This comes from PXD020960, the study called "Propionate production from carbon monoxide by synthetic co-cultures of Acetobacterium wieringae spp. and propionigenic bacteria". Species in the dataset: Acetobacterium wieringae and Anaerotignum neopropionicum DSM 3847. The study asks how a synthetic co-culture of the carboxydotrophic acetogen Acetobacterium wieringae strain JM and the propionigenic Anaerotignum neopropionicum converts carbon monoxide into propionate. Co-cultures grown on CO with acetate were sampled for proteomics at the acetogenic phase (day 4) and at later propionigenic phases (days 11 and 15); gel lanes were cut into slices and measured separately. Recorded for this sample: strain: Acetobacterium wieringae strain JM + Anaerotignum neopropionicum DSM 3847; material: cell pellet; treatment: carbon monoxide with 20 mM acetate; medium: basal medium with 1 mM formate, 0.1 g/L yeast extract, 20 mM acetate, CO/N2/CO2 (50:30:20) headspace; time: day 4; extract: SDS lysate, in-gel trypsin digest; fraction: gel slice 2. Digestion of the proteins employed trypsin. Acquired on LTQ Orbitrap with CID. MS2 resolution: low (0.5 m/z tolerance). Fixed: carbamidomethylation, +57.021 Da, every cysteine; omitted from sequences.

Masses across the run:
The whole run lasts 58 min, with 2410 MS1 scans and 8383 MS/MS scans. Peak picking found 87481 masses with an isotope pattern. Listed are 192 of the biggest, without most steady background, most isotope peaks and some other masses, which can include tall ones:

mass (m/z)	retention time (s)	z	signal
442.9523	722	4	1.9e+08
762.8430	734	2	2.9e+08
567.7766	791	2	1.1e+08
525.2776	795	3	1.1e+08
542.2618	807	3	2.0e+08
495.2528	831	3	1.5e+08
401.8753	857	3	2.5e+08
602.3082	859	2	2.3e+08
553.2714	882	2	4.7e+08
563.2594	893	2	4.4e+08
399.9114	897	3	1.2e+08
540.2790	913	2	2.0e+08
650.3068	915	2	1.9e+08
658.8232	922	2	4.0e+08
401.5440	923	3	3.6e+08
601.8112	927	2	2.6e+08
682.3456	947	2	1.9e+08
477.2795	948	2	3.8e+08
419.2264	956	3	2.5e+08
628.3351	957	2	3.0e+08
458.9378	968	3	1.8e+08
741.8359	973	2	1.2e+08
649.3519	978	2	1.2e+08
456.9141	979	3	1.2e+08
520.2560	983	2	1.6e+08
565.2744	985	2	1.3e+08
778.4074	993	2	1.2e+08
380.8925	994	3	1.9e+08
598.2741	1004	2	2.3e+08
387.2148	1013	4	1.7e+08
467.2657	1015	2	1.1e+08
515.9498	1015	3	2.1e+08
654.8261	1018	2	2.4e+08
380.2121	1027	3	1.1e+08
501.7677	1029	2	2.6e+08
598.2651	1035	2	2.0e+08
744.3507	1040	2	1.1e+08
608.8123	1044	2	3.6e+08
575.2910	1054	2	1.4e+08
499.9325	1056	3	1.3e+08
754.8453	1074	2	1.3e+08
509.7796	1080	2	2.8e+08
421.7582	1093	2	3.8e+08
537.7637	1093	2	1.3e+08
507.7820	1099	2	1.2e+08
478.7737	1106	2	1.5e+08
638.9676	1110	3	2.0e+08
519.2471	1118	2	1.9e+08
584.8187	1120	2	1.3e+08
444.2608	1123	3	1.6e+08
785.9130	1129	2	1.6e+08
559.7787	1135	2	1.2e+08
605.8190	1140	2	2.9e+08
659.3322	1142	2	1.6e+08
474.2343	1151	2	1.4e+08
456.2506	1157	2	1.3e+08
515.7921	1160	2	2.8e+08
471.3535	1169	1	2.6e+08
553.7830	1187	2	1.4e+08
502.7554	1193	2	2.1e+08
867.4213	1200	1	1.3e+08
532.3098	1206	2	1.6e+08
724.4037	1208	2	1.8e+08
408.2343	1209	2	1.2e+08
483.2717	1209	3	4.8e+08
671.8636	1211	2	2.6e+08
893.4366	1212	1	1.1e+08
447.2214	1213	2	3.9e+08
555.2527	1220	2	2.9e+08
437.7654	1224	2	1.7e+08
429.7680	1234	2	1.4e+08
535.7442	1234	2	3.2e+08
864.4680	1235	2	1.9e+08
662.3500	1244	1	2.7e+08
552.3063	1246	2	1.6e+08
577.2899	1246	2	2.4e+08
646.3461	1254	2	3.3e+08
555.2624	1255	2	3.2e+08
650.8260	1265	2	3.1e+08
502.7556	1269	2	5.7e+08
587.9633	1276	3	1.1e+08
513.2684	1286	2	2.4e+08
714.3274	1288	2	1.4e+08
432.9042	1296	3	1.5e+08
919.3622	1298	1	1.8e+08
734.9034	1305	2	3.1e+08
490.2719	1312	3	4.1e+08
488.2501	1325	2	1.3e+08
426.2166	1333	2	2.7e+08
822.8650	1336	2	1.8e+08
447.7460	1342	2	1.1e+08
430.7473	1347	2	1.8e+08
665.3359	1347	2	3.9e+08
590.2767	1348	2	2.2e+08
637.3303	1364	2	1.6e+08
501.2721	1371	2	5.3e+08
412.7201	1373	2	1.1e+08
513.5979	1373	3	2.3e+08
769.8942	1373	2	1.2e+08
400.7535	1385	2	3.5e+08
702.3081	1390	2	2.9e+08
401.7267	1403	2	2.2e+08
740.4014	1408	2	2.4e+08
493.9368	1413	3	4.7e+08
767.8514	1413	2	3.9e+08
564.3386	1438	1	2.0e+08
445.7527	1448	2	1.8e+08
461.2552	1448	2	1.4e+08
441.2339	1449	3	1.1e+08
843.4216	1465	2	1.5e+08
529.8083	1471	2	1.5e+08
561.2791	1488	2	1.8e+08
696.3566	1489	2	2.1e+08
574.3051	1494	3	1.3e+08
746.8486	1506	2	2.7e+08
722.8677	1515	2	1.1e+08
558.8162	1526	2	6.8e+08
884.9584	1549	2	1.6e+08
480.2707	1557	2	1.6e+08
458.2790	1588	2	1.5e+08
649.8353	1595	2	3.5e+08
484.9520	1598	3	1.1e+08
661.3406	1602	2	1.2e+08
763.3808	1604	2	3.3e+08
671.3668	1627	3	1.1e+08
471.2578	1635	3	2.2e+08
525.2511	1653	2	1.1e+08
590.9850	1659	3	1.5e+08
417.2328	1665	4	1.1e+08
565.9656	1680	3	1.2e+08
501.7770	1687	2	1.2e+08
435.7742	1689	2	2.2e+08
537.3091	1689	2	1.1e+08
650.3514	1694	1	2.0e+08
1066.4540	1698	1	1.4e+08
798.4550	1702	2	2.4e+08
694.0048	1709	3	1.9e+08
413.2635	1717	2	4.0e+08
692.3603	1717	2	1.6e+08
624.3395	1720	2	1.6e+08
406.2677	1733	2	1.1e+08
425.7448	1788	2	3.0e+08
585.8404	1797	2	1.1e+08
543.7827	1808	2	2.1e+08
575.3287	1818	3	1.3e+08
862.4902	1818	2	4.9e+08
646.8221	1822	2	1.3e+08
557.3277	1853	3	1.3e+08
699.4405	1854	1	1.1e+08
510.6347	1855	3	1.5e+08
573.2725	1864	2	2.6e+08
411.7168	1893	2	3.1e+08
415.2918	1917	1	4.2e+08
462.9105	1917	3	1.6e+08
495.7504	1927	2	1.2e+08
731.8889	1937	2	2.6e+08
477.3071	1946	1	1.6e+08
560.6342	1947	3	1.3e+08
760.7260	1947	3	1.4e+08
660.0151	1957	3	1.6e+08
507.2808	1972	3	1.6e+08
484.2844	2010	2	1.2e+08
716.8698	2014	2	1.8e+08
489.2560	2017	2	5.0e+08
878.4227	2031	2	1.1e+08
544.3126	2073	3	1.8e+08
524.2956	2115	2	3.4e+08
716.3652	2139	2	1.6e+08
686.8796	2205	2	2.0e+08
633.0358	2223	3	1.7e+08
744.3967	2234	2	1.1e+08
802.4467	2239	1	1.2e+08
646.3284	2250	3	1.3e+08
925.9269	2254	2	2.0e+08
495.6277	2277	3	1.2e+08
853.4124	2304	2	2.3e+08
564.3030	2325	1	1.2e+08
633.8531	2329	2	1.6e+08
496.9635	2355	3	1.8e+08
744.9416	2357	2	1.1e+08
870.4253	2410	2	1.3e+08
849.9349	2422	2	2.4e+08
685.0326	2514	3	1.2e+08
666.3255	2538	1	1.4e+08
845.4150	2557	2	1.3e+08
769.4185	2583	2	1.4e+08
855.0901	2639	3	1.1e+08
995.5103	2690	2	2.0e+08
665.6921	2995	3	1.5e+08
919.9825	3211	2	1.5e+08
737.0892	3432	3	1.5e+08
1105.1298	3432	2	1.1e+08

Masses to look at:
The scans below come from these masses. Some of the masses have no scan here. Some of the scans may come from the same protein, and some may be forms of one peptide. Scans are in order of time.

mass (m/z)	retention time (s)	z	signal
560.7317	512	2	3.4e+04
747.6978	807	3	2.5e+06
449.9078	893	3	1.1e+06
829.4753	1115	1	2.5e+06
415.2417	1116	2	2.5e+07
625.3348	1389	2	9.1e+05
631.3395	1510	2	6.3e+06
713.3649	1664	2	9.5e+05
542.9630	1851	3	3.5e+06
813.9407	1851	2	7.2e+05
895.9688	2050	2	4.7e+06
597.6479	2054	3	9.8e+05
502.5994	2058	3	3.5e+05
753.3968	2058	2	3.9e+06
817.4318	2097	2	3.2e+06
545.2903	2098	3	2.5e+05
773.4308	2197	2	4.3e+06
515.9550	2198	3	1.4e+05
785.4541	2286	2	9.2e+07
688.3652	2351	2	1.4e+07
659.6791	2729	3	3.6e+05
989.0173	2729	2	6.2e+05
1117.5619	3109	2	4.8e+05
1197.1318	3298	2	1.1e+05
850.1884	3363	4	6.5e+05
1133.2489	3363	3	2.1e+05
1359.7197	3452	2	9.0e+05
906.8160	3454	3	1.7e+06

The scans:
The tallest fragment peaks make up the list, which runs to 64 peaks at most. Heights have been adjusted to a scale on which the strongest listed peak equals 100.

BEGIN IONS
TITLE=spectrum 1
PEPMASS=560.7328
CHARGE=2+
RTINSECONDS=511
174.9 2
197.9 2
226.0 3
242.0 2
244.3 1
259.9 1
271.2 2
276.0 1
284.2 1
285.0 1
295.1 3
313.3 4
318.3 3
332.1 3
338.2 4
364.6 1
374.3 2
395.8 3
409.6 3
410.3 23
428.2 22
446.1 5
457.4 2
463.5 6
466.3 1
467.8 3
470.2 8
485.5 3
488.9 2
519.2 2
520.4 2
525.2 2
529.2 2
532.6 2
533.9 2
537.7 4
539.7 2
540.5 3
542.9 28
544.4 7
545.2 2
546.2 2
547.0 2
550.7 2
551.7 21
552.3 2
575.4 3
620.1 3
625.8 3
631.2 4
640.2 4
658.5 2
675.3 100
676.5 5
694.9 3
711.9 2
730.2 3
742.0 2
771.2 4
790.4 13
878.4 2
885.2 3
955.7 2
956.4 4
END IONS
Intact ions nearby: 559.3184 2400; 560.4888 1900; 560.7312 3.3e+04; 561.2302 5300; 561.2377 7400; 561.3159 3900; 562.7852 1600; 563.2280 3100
Peptide: EGGSDPDMNAK
Match probability: 99%
Next best: none found
Labelled peaks:
  675.3 y6
  542.9 b6
  428.2 b5-H2O
  551.7 precursor-H2O^2
  790.4 y7
  676.5 y6 iso1
  771.2 b8-H2O
  640.2 b7-H2O
  956.4 b10-H2O
  885.2 b9-H2O
  332.1 y3
  226.0 b3-H2O
  525.2 b6-H2O

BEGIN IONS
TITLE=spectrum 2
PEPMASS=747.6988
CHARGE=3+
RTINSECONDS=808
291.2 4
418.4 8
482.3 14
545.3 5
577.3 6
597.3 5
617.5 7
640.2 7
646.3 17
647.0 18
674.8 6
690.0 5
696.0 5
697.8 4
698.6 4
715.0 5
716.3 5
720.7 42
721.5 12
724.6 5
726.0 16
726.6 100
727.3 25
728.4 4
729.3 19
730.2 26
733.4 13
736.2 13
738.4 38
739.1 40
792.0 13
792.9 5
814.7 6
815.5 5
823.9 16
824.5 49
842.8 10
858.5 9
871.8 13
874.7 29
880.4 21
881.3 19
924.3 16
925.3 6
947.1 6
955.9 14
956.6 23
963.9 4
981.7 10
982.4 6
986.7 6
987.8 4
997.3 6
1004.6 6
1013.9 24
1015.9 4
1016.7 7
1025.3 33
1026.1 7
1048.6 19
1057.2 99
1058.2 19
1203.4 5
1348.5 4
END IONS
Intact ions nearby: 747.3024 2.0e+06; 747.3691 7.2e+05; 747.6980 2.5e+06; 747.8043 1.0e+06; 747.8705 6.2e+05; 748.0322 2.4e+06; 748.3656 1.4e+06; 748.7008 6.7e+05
Peptide: KSDYTPSRPVTNQGIDTM[+15.9949]SK
Match probability: 90%
Next best: none found
Labelled peaks:
  1057.2 y19^2
  738.4 b13^2
  874.7 y16^2
  1013.9 y18^2
  880.4 b16^2
  729.3 b13-H2O^2 or b13-NH3^2
  823.9 y15^2
  482.3 y4
  955.9 y17^2
  947.1 y17-H2O^2
  597.3 y5

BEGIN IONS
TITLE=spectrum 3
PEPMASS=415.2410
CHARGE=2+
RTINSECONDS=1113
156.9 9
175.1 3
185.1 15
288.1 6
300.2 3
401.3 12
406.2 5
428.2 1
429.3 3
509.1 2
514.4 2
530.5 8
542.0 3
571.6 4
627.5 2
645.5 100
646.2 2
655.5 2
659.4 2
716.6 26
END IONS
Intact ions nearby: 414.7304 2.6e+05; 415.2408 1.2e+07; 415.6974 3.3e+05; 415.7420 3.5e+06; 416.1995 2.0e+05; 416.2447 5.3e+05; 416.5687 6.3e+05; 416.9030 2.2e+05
Peptide: IADEIIR
Match probability: 95%
Next best: IADEILR 5%
The I/L forms fit the peaks equally well.
Labelled peaks for the first candidate:
  645.5 y5
  716.6 y6
  185.1 b2
  401.3 y3
  156.9 a2 or y1-H2O
  530.5 y4
  288.1 y2
  406.2 precursor-H2O^2
  300.2 b3
  429.3 b4
  175.1 y1
  655.5 b6

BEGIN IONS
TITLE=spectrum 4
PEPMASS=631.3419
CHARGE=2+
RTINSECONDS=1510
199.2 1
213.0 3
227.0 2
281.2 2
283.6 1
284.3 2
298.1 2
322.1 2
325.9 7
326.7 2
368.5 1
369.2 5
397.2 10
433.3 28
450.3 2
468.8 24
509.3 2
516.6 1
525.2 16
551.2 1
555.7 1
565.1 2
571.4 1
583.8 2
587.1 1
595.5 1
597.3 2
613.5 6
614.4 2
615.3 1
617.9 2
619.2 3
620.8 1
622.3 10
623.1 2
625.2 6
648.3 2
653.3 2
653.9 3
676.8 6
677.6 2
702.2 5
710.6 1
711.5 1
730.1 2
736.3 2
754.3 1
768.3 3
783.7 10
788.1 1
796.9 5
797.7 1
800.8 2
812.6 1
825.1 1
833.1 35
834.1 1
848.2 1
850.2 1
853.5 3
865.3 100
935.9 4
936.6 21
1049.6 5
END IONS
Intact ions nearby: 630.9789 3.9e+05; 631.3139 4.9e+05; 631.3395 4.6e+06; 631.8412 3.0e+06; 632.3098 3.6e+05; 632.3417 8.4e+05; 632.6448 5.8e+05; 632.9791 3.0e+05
Peptide: VLIAPGNFQM[+15.9949]R
Match probability: 99%
Next best: none found
Labelled peaks:
  865.3 y7
  433.3 y7^2 or y3-NH3
  468.8 y8^2
  936.6 y8
  525.2 y9^2
  622.3 precursor-H2O^2
  397.2 b4
  1049.6 y9
  369.2 a4
  768.3 y6
  213.0 b2
  597.3 y4
  450.3 y3

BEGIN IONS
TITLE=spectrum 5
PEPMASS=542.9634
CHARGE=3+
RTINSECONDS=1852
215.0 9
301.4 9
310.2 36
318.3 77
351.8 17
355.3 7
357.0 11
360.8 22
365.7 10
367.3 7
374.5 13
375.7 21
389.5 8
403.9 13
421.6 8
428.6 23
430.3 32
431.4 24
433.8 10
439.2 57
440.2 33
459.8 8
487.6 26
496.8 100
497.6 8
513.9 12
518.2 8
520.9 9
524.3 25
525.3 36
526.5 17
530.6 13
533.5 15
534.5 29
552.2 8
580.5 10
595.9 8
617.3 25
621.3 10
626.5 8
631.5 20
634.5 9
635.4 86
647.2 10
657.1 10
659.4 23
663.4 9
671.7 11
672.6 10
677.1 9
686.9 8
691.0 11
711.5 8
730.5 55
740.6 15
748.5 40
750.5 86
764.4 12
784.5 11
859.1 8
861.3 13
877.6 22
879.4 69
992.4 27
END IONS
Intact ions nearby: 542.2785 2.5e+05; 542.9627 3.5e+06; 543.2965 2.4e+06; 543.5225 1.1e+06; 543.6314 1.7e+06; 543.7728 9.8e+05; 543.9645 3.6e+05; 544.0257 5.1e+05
Peptide: AVHILTIEDPVEYK
Match probability: 99%
Next best: none found
Labelled peaks:
  496.8 y8^2 or b9^2
  750.5 y6
  635.4 y5 or b6
  318.3 b6^2 or y5^2
  879.4 y7
  439.2 y3
  730.5 b7-H2O
  748.5 b7
  310.2 y2
  430.3 b8-H2O^2
  534.5 b5
  992.4 y8 or b9
  617.3 y5-H2O or b6-H2O
  659.4 b12^2
  877.6 b8
  375.7 y6^2
  365.7 b7-H2O^2

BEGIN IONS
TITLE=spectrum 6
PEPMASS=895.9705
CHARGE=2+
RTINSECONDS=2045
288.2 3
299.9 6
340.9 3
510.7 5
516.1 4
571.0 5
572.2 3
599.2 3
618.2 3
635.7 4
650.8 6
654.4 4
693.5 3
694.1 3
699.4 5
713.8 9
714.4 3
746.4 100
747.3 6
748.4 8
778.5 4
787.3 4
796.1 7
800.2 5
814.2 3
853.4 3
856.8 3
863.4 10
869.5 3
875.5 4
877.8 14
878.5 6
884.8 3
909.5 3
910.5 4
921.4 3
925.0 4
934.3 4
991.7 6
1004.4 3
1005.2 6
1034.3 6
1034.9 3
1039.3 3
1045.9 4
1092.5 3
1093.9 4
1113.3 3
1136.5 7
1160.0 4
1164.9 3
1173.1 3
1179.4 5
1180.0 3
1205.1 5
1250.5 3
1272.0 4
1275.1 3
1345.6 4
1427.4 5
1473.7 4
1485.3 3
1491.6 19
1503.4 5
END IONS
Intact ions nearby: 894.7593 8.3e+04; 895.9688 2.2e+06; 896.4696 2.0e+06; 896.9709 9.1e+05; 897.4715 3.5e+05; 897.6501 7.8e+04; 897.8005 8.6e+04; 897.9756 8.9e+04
Peptide: SIVPSGASTGAFEAVELR
Match probability: 99%
Next best: none found
Labelled peaks:
  746.4 y15^2
  1491.6 y15
  863.4 y7
  934.3 y8
  654.4 y13^2
  910.5 b11-H2O
  516.1 y4
  1473.7 y15-H2O
  1092.5 y10
  1250.5 y12
  288.2 y2

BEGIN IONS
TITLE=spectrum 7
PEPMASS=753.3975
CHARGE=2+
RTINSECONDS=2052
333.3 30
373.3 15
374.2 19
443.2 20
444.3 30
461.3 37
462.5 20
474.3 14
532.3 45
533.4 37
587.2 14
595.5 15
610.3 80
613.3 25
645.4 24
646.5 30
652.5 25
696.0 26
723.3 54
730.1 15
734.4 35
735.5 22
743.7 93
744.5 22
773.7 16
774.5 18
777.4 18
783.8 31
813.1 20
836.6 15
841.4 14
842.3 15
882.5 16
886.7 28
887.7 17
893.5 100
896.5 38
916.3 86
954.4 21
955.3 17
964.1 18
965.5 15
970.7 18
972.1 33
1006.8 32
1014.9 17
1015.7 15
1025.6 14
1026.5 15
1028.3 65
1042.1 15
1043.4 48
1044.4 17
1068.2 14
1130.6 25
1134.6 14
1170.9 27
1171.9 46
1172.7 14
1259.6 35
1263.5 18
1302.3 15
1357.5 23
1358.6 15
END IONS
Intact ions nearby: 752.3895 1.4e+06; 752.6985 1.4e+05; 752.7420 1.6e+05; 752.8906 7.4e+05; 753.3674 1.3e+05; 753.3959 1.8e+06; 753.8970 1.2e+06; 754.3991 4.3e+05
Peptide: IEEQLGLLGDYAGK
Match probability: 99%
Next best: none found
Labelled peaks:
  893.5 y9
  610.3 y6
  723.3 y7
  896.5 b8
  1006.8 y10
  613.3 b5
  836.6 y8
  1134.6 y11

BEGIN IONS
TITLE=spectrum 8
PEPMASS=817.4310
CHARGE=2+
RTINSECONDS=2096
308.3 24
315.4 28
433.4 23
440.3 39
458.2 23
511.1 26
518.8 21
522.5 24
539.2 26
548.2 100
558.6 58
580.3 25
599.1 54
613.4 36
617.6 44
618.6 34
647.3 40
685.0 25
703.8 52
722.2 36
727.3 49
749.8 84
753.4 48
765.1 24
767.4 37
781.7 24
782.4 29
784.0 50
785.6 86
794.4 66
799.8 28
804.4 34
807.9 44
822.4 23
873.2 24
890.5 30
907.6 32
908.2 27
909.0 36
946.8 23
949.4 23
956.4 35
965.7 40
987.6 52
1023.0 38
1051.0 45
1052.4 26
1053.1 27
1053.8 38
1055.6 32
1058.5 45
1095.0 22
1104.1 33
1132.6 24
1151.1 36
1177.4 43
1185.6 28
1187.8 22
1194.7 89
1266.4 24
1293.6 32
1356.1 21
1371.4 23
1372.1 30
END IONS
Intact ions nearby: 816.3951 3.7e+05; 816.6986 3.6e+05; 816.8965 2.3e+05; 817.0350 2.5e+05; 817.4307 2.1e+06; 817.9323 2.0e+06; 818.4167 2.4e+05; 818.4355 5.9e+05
Peptide: VQLVGDDIFVTNTGR
Match probability: 99%
Next best: none found
Labelled peaks:
  548.2 y5
  1194.7 y11
  794.4 y7
  703.8 y13^2
  987.6 b9
  727.3 b7
  647.3 y6
  440.3 b4
  1293.6 y12
  907.6 y8
  890.5 y8-NH3
  822.4 b8-H2O
  1187.8 b11

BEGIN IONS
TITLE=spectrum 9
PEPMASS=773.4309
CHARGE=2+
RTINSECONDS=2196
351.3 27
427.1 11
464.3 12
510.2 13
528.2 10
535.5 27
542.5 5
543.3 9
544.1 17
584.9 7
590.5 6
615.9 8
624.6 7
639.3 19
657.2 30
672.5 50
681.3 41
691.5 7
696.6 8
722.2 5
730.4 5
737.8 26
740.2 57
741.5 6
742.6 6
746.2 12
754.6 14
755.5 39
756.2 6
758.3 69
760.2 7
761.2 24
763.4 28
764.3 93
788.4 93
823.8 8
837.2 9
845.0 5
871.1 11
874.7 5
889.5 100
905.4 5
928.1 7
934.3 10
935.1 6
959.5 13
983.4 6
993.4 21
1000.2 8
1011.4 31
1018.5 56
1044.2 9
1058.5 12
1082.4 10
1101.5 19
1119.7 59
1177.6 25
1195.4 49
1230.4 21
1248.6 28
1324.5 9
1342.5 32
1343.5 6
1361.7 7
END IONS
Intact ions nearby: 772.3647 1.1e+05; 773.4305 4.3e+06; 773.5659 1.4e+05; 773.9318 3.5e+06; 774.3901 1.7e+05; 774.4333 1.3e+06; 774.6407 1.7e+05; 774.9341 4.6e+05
Peptide: AILETETPGVAIFGK
Match probability: 99%
Next best: none found
Labelled peaks:
  889.5 y9
  788.4 y8
  764.3 precursor-H2O^2
  758.3 b7
  1119.7 y11
  740.2 b7-H2O
  1018.5 y10
  1195.4 b12
  681.3 y13^2
  1342.5 b13
  1011.4 b10
  657.2 b6
  1248.6 y12
  351.3 y3
  535.5 y5
  737.8 y14^2
  1177.6 b12-H2O
  993.4 b10-H2O
  639.3 b6-H2O
  1101.5 y11-H2O
  510.2 b5-H2O
  464.3 y4
  427.1 b4
  528.2 b5
  1082.4 b11
  837.2 b8-H2O
  615.9 y12-H2O^2
  691.5 y7
  1361.7 y13
  1343.5 b13 iso1
  730.4 a7

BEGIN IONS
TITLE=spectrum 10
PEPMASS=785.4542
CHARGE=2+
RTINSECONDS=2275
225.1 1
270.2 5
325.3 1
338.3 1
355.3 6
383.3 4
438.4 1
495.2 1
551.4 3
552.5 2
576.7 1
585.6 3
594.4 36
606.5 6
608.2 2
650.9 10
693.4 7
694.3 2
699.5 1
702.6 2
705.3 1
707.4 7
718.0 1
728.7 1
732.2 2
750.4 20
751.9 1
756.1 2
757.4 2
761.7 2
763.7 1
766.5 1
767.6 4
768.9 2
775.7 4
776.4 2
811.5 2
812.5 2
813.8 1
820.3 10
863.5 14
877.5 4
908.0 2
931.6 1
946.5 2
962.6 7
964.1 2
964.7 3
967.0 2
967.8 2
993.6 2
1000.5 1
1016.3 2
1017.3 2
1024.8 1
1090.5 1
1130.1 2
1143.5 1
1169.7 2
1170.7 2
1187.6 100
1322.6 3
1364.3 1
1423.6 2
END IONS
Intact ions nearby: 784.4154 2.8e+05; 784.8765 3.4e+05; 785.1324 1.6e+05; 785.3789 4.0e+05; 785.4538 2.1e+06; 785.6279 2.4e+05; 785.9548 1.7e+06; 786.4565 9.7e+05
Peptide: unidentified

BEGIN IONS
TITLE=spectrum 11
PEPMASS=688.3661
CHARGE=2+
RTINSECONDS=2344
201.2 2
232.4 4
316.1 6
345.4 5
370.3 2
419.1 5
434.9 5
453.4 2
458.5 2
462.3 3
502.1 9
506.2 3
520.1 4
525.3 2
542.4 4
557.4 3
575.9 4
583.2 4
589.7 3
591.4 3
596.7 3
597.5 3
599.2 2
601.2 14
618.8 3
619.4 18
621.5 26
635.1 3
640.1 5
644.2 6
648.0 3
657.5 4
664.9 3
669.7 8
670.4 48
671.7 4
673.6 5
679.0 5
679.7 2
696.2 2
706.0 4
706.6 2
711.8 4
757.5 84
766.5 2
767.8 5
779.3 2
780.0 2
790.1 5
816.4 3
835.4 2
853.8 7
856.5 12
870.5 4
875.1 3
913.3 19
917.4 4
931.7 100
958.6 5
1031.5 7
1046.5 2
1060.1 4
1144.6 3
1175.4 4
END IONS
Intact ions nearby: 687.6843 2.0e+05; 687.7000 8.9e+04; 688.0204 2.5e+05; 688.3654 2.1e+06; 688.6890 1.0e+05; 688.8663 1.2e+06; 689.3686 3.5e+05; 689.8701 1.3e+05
Peptide: SLDFGVSPDILGR
Match probability: 99%
Next best: none found
Labelled peaks:
  757.5 y7
  670.4 y6
  913.3 y9
  619.4 b6
  601.2 b6-H2O
  856.5 y8
  502.1 b5-H2O
  1031.5 b10
  316.1 b3
  345.4 y3
  520.1 b5
  1144.6 b11
  201.2 b2

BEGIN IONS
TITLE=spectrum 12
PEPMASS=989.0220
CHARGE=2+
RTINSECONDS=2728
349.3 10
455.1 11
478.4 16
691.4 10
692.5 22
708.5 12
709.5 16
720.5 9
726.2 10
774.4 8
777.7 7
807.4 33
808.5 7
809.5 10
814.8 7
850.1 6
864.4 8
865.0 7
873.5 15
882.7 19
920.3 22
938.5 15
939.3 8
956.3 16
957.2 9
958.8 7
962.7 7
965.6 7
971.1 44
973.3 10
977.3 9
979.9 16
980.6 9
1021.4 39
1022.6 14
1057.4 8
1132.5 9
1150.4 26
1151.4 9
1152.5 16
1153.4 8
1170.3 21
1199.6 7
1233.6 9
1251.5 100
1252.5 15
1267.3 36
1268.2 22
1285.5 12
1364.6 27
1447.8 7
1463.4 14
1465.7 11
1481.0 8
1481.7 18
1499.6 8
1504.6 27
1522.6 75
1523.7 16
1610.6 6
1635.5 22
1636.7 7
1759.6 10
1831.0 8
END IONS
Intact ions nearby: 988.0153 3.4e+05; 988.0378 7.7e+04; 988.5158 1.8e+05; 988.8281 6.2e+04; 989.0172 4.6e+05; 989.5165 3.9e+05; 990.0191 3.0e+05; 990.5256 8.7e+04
Peptide: VNQIGTLTETLDTIEMAK
Match probability: 90%
Next best: none found
Labelled peaks:
  1251.5 y11
  1522.6 y14
  1021.4 y9
  1267.3 b12-H2O
  807.4 y7
  1504.6 y14-H2O
  1364.6 y12
  1150.4 y10
  1268.2 b12-H2O iso1
  692.5 y6
  920.3 y8
  1635.5 y15
  1170.3 b11
  882.7 y16^2
  1481.7 b14-H2O
  1523.7 y14 iso1
  956.3 b9
  979.9 precursor-H2O^2
  1152.5 b11-H2O
  873.5 y16-H2O^2
  1252.5 y11 iso1
  938.5 b9-H2O
  1022.6 y9 iso1
  1285.5 b12
  1465.7 y13
  455.1 b4
  809.5 b8-H2O or y15-H2O^2
  726.2 b7
  1759.6 b16
  349.3 y3
  1151.4 y10 iso1
  1233.6 y11-H2O
  957.2 b9 iso1
  1132.5 y10-H2O
  1057.4 b10
  1499.6 b14
  1153.4 b11-H2O iso1
  1831.0 b17
  1447.8 y13-H2O
  808.5 y7 iso1
  1636.7 y15 iso1
  1610.6 b15-H2O

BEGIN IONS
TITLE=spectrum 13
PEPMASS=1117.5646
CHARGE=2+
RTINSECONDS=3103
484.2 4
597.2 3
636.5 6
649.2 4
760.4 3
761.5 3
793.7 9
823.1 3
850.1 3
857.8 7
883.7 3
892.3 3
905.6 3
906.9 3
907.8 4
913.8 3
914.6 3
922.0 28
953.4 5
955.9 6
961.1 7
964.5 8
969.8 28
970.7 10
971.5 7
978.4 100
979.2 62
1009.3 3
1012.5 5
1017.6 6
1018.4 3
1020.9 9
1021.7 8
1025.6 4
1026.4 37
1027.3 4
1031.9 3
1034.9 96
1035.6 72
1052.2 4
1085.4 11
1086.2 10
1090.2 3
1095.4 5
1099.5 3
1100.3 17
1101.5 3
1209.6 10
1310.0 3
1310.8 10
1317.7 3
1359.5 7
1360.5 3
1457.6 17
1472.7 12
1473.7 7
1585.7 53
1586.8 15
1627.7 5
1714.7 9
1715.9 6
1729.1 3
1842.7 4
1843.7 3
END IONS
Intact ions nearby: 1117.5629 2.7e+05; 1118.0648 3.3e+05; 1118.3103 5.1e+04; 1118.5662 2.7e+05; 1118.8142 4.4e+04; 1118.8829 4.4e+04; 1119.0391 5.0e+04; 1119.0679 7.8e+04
Peptide: LYQSDFEHNPQIIEQLIF
Match probability: 50%
Next best: LYQSDFEHNPQLIEQLIF 50%
The I/L forms fit the peaks equally well.
Labelled peaks for the first candidate:
  978.4 b16^2
  1034.9 b17^2
  1585.7 b13
  922.0 b15^2
  1586.8 b13 iso1
  1472.7 b12
  793.7 b13^2
  1714.7 b14
  1359.5 b11
  1473.7 b12 iso1
  1715.9 b14 iso1
  1627.7 y13
  649.2 y5
  1842.7 b15
  1360.5 b11 iso1
  1843.7 b15 iso1

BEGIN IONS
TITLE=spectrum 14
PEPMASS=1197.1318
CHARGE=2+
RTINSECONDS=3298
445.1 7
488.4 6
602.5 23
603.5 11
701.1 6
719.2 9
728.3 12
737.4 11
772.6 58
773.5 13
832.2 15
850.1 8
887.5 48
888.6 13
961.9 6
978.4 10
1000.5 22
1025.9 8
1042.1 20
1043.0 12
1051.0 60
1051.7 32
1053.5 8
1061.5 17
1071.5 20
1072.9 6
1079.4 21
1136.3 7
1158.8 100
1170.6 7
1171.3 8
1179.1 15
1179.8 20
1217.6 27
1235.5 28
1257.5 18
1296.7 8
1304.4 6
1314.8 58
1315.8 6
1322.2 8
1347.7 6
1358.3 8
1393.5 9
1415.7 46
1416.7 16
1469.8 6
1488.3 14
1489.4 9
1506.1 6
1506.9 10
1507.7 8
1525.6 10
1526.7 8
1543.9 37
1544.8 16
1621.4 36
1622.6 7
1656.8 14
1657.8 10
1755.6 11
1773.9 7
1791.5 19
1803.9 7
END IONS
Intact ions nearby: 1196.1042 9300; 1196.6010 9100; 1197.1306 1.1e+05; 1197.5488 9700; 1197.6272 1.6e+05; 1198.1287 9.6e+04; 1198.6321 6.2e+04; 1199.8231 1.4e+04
Peptide: EYPAEFIQTGVSAIDGLNTLVR
Match probability: 90%
Next best: none found
Labelled peaks:
  1158.8 y11
  1051.0 y20^2
  772.6 y7 or y15^2
  1314.8 y13
  887.5 y8
  1415.7 y14
  1543.9 y15
  1235.5 b11
  1217.6 b11-H2O
  602.5 y5
  1000.5 y9
  1079.4 b9
  1071.5 y10
  1042.1 y20-H2O^2
  1257.5 y12
  1061.5 b9-H2O
  1416.7 y14 iso1
  1544.8 y15 iso1
  832.2 b7-H2O
  1656.8 y16
  888.6 y8 iso1
  737.4 b6
  603.5 y5 iso1
  1657.8 y16 iso1
  978.4 b8
  1506.9 b14
  719.2 b6-H2O
  1393.5 b13
  850.1 b7
  1296.7 y13-H2O
  1053.5 y10-H2O
  1803.9 y17
  1773.9 b17-H2O
  1136.3 b10
  1315.8 y13 iso1
  1304.4 b12-H2O
  488.4 y4

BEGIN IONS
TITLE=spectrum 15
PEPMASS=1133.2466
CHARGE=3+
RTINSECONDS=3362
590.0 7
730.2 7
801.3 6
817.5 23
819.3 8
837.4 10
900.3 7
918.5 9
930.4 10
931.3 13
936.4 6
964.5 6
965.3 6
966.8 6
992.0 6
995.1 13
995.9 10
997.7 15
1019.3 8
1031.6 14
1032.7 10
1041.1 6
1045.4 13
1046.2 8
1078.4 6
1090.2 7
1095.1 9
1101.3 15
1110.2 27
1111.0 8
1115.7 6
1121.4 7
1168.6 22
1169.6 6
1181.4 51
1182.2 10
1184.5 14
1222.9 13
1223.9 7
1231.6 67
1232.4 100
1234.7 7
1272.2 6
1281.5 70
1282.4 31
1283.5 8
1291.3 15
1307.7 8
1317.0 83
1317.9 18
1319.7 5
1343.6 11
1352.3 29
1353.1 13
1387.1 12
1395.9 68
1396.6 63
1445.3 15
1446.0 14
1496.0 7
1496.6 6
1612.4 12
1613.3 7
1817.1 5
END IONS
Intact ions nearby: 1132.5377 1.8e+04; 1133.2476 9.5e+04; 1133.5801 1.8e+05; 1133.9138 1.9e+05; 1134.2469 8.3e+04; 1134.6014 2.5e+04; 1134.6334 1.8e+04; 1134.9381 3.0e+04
Peptide: DYETVSAAVTAAETGHLVLSTLHTIGAANTIDR
Match probability: 99%
Next best: none found
Labelled peaks:
  1317.0 y26^2
  1281.5 y12 or y25^2
  1395.9 y28^2
  1231.6 y24^2
  1181.4 y23^2
  1352.3 y27^2
  1110.2 y21^2
  817.5 y8
  1168.6 y11
  1101.3 y21-H2O^2
  1445.3 y29^2
  1291.3 b25^2
  997.7 y30^3
  1184.5 b23^2
  1031.6 y10
  1222.9 y24-H2O^2
  995.1 y19^2
  931.3 y28^3
  1045.4 y20^2
  1612.4 b32^2
  930.4 y9
  1032.7 y10 iso1
  837.4 b8
  1095.1 y32^3
  918.5 b9-H2O
  1307.7 y26-H2O^2
  819.3 b8-H2O
  1496.0 y30^2
  1234.7 b24^2
  1169.6 y11 iso1
  966.8 y18^2
  1272.2 y25-H2O^2
  1115.7 b22^2
  936.4 b9
  1319.7 b26^2

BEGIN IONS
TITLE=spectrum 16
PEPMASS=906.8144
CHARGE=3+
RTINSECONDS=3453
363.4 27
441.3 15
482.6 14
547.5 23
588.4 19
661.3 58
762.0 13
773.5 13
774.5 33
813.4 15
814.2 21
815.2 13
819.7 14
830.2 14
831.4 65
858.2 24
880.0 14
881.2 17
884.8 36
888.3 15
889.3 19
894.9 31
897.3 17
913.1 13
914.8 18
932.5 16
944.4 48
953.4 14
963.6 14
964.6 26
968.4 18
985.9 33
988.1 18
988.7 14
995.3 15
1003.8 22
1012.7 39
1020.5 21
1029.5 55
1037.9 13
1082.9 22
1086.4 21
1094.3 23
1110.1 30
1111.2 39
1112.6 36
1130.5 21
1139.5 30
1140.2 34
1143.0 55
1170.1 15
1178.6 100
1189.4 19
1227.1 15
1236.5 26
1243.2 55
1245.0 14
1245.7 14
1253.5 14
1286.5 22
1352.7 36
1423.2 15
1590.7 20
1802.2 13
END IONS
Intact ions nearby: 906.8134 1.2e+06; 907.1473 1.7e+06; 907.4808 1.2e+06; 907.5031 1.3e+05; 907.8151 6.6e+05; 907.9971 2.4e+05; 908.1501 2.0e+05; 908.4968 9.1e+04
Peptide: VLEVNGDTALVQLFESATGINLAESK
Match probability: 99%
Next best: none found
Labelled peaks:
  1178.6 b23^2
  831.4 y8
  661.3 y6
  1143.0 b22^2
  1243.2 b24^2
  1029.5 b20^2
  944.4 b18^2
  1012.7 b10
  1352.7 b13
  774.5 y7
  1139.5 y22^2
  363.4 y3
  547.5 y5
  1082.9 y21^2
  1286.5 b25^2
  1003.8 y10
  1020.5 b20-H2O^2
  1189.4 y23^2
  932.5 y9
  813.4 y8-H2O
  441.3 b4
  1253.5 y24^2

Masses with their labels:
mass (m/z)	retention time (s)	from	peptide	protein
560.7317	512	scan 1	EGGSDPDMNAK	Probable transcriptional regulatory protein FXB42_13985 (A0A5D0WJB0)
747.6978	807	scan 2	KSDYTPSRPVTNQGIDTM[+15.9949]SK	cheB
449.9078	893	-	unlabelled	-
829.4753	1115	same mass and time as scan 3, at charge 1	IADEIIR	cheB
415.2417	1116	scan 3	IADEIIR	cheB
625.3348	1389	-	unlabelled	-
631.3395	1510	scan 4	VLIAPGNFQM[+15.9949]R	cheB
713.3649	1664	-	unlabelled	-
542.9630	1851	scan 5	AVHILTIEDPVEYK	Type IV pilus twitching motility protein PilT (A0A5D0WU47)
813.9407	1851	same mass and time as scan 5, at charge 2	AVHILTIEDPVEYK	Type IV pilus twitching motility protein PilT (A0A5D0WU47)
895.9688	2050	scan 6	SIVPSGASTGAFEAVELR	eno
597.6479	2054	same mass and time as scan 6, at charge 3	SIVPSGASTGAFEAVELR	eno
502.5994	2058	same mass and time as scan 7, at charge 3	IEEQLGLLGDYAGK	eno
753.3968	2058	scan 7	IEEQLGLLGDYAGK	eno
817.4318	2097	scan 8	VQLVGDDIFVTNTGR	eno
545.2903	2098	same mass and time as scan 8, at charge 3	VQLVGDDIFVTNTGR	eno
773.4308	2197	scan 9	AILETETPGVAIFGK	cimA
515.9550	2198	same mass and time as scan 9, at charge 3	AILETETPGVAIFGK	cimA
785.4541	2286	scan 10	unlabelled	-
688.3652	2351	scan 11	SLDFGVSPDILGR	ntpB
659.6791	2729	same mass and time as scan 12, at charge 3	VNQIGTLTETLDTIEMAK	eno
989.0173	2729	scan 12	VNQIGTLTETLDTIEMAK	eno
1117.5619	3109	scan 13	LYQSDFEHNPQIIEQLIF (I or L uncertain)	Type IV pilus twitching motility protein PilT (A0A5D0WU47)
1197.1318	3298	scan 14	EYPAEFIQTGVSAIDGLNTLVR	ntpB
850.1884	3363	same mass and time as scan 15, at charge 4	DYETVSAAVTAAETGHLVLSTLHTIGAANTIDR	Type IV pilus twitching motility protein PilT (A0A5D0WU47)
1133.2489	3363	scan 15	DYETVSAAVTAAETGHLVLSTLHTIGAANTIDR	Type IV pilus twitching motility protein PilT (A0A5D0WU47)
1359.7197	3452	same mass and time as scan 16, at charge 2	VLEVNGDTALVQLFESATGINLAESK	ntpB
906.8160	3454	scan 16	VLEVNGDTALVQLFESATGINLAESK	ntpB

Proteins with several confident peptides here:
- Scans 2, 3 and 4: 3 peptides of Protein-glutamate methylesterase/protein-glutamine glutaminase (cheB, A0ABY6HH25). These scans cover residues 138-157, 225-235 and 333-339 of its 343 residues.
- Scans 5, 13 and 15: 3 peptides of Type IV pilus twitching motility protein PilT (FXB42_03755, A0A5D0WU47). These scans cover residues 34-51, 151-164 and 206-238 of its 350 residues.
- Scans 6, 7, 8 and 12: 4 peptides of Enolase (eno, A0A1F2PII7). These scans cover residues 36-53, 309-323, 340-357 and 409-422 of its 429 residues.
- Scans 11, 14 and 16: 3 peptides of V-type ATP synthase beta chain (ntpB, A0A136WD19, Anaerotignum neopropionicum). These scans cover residues 44-69, 76-88 and 122-143 of its 458 residues.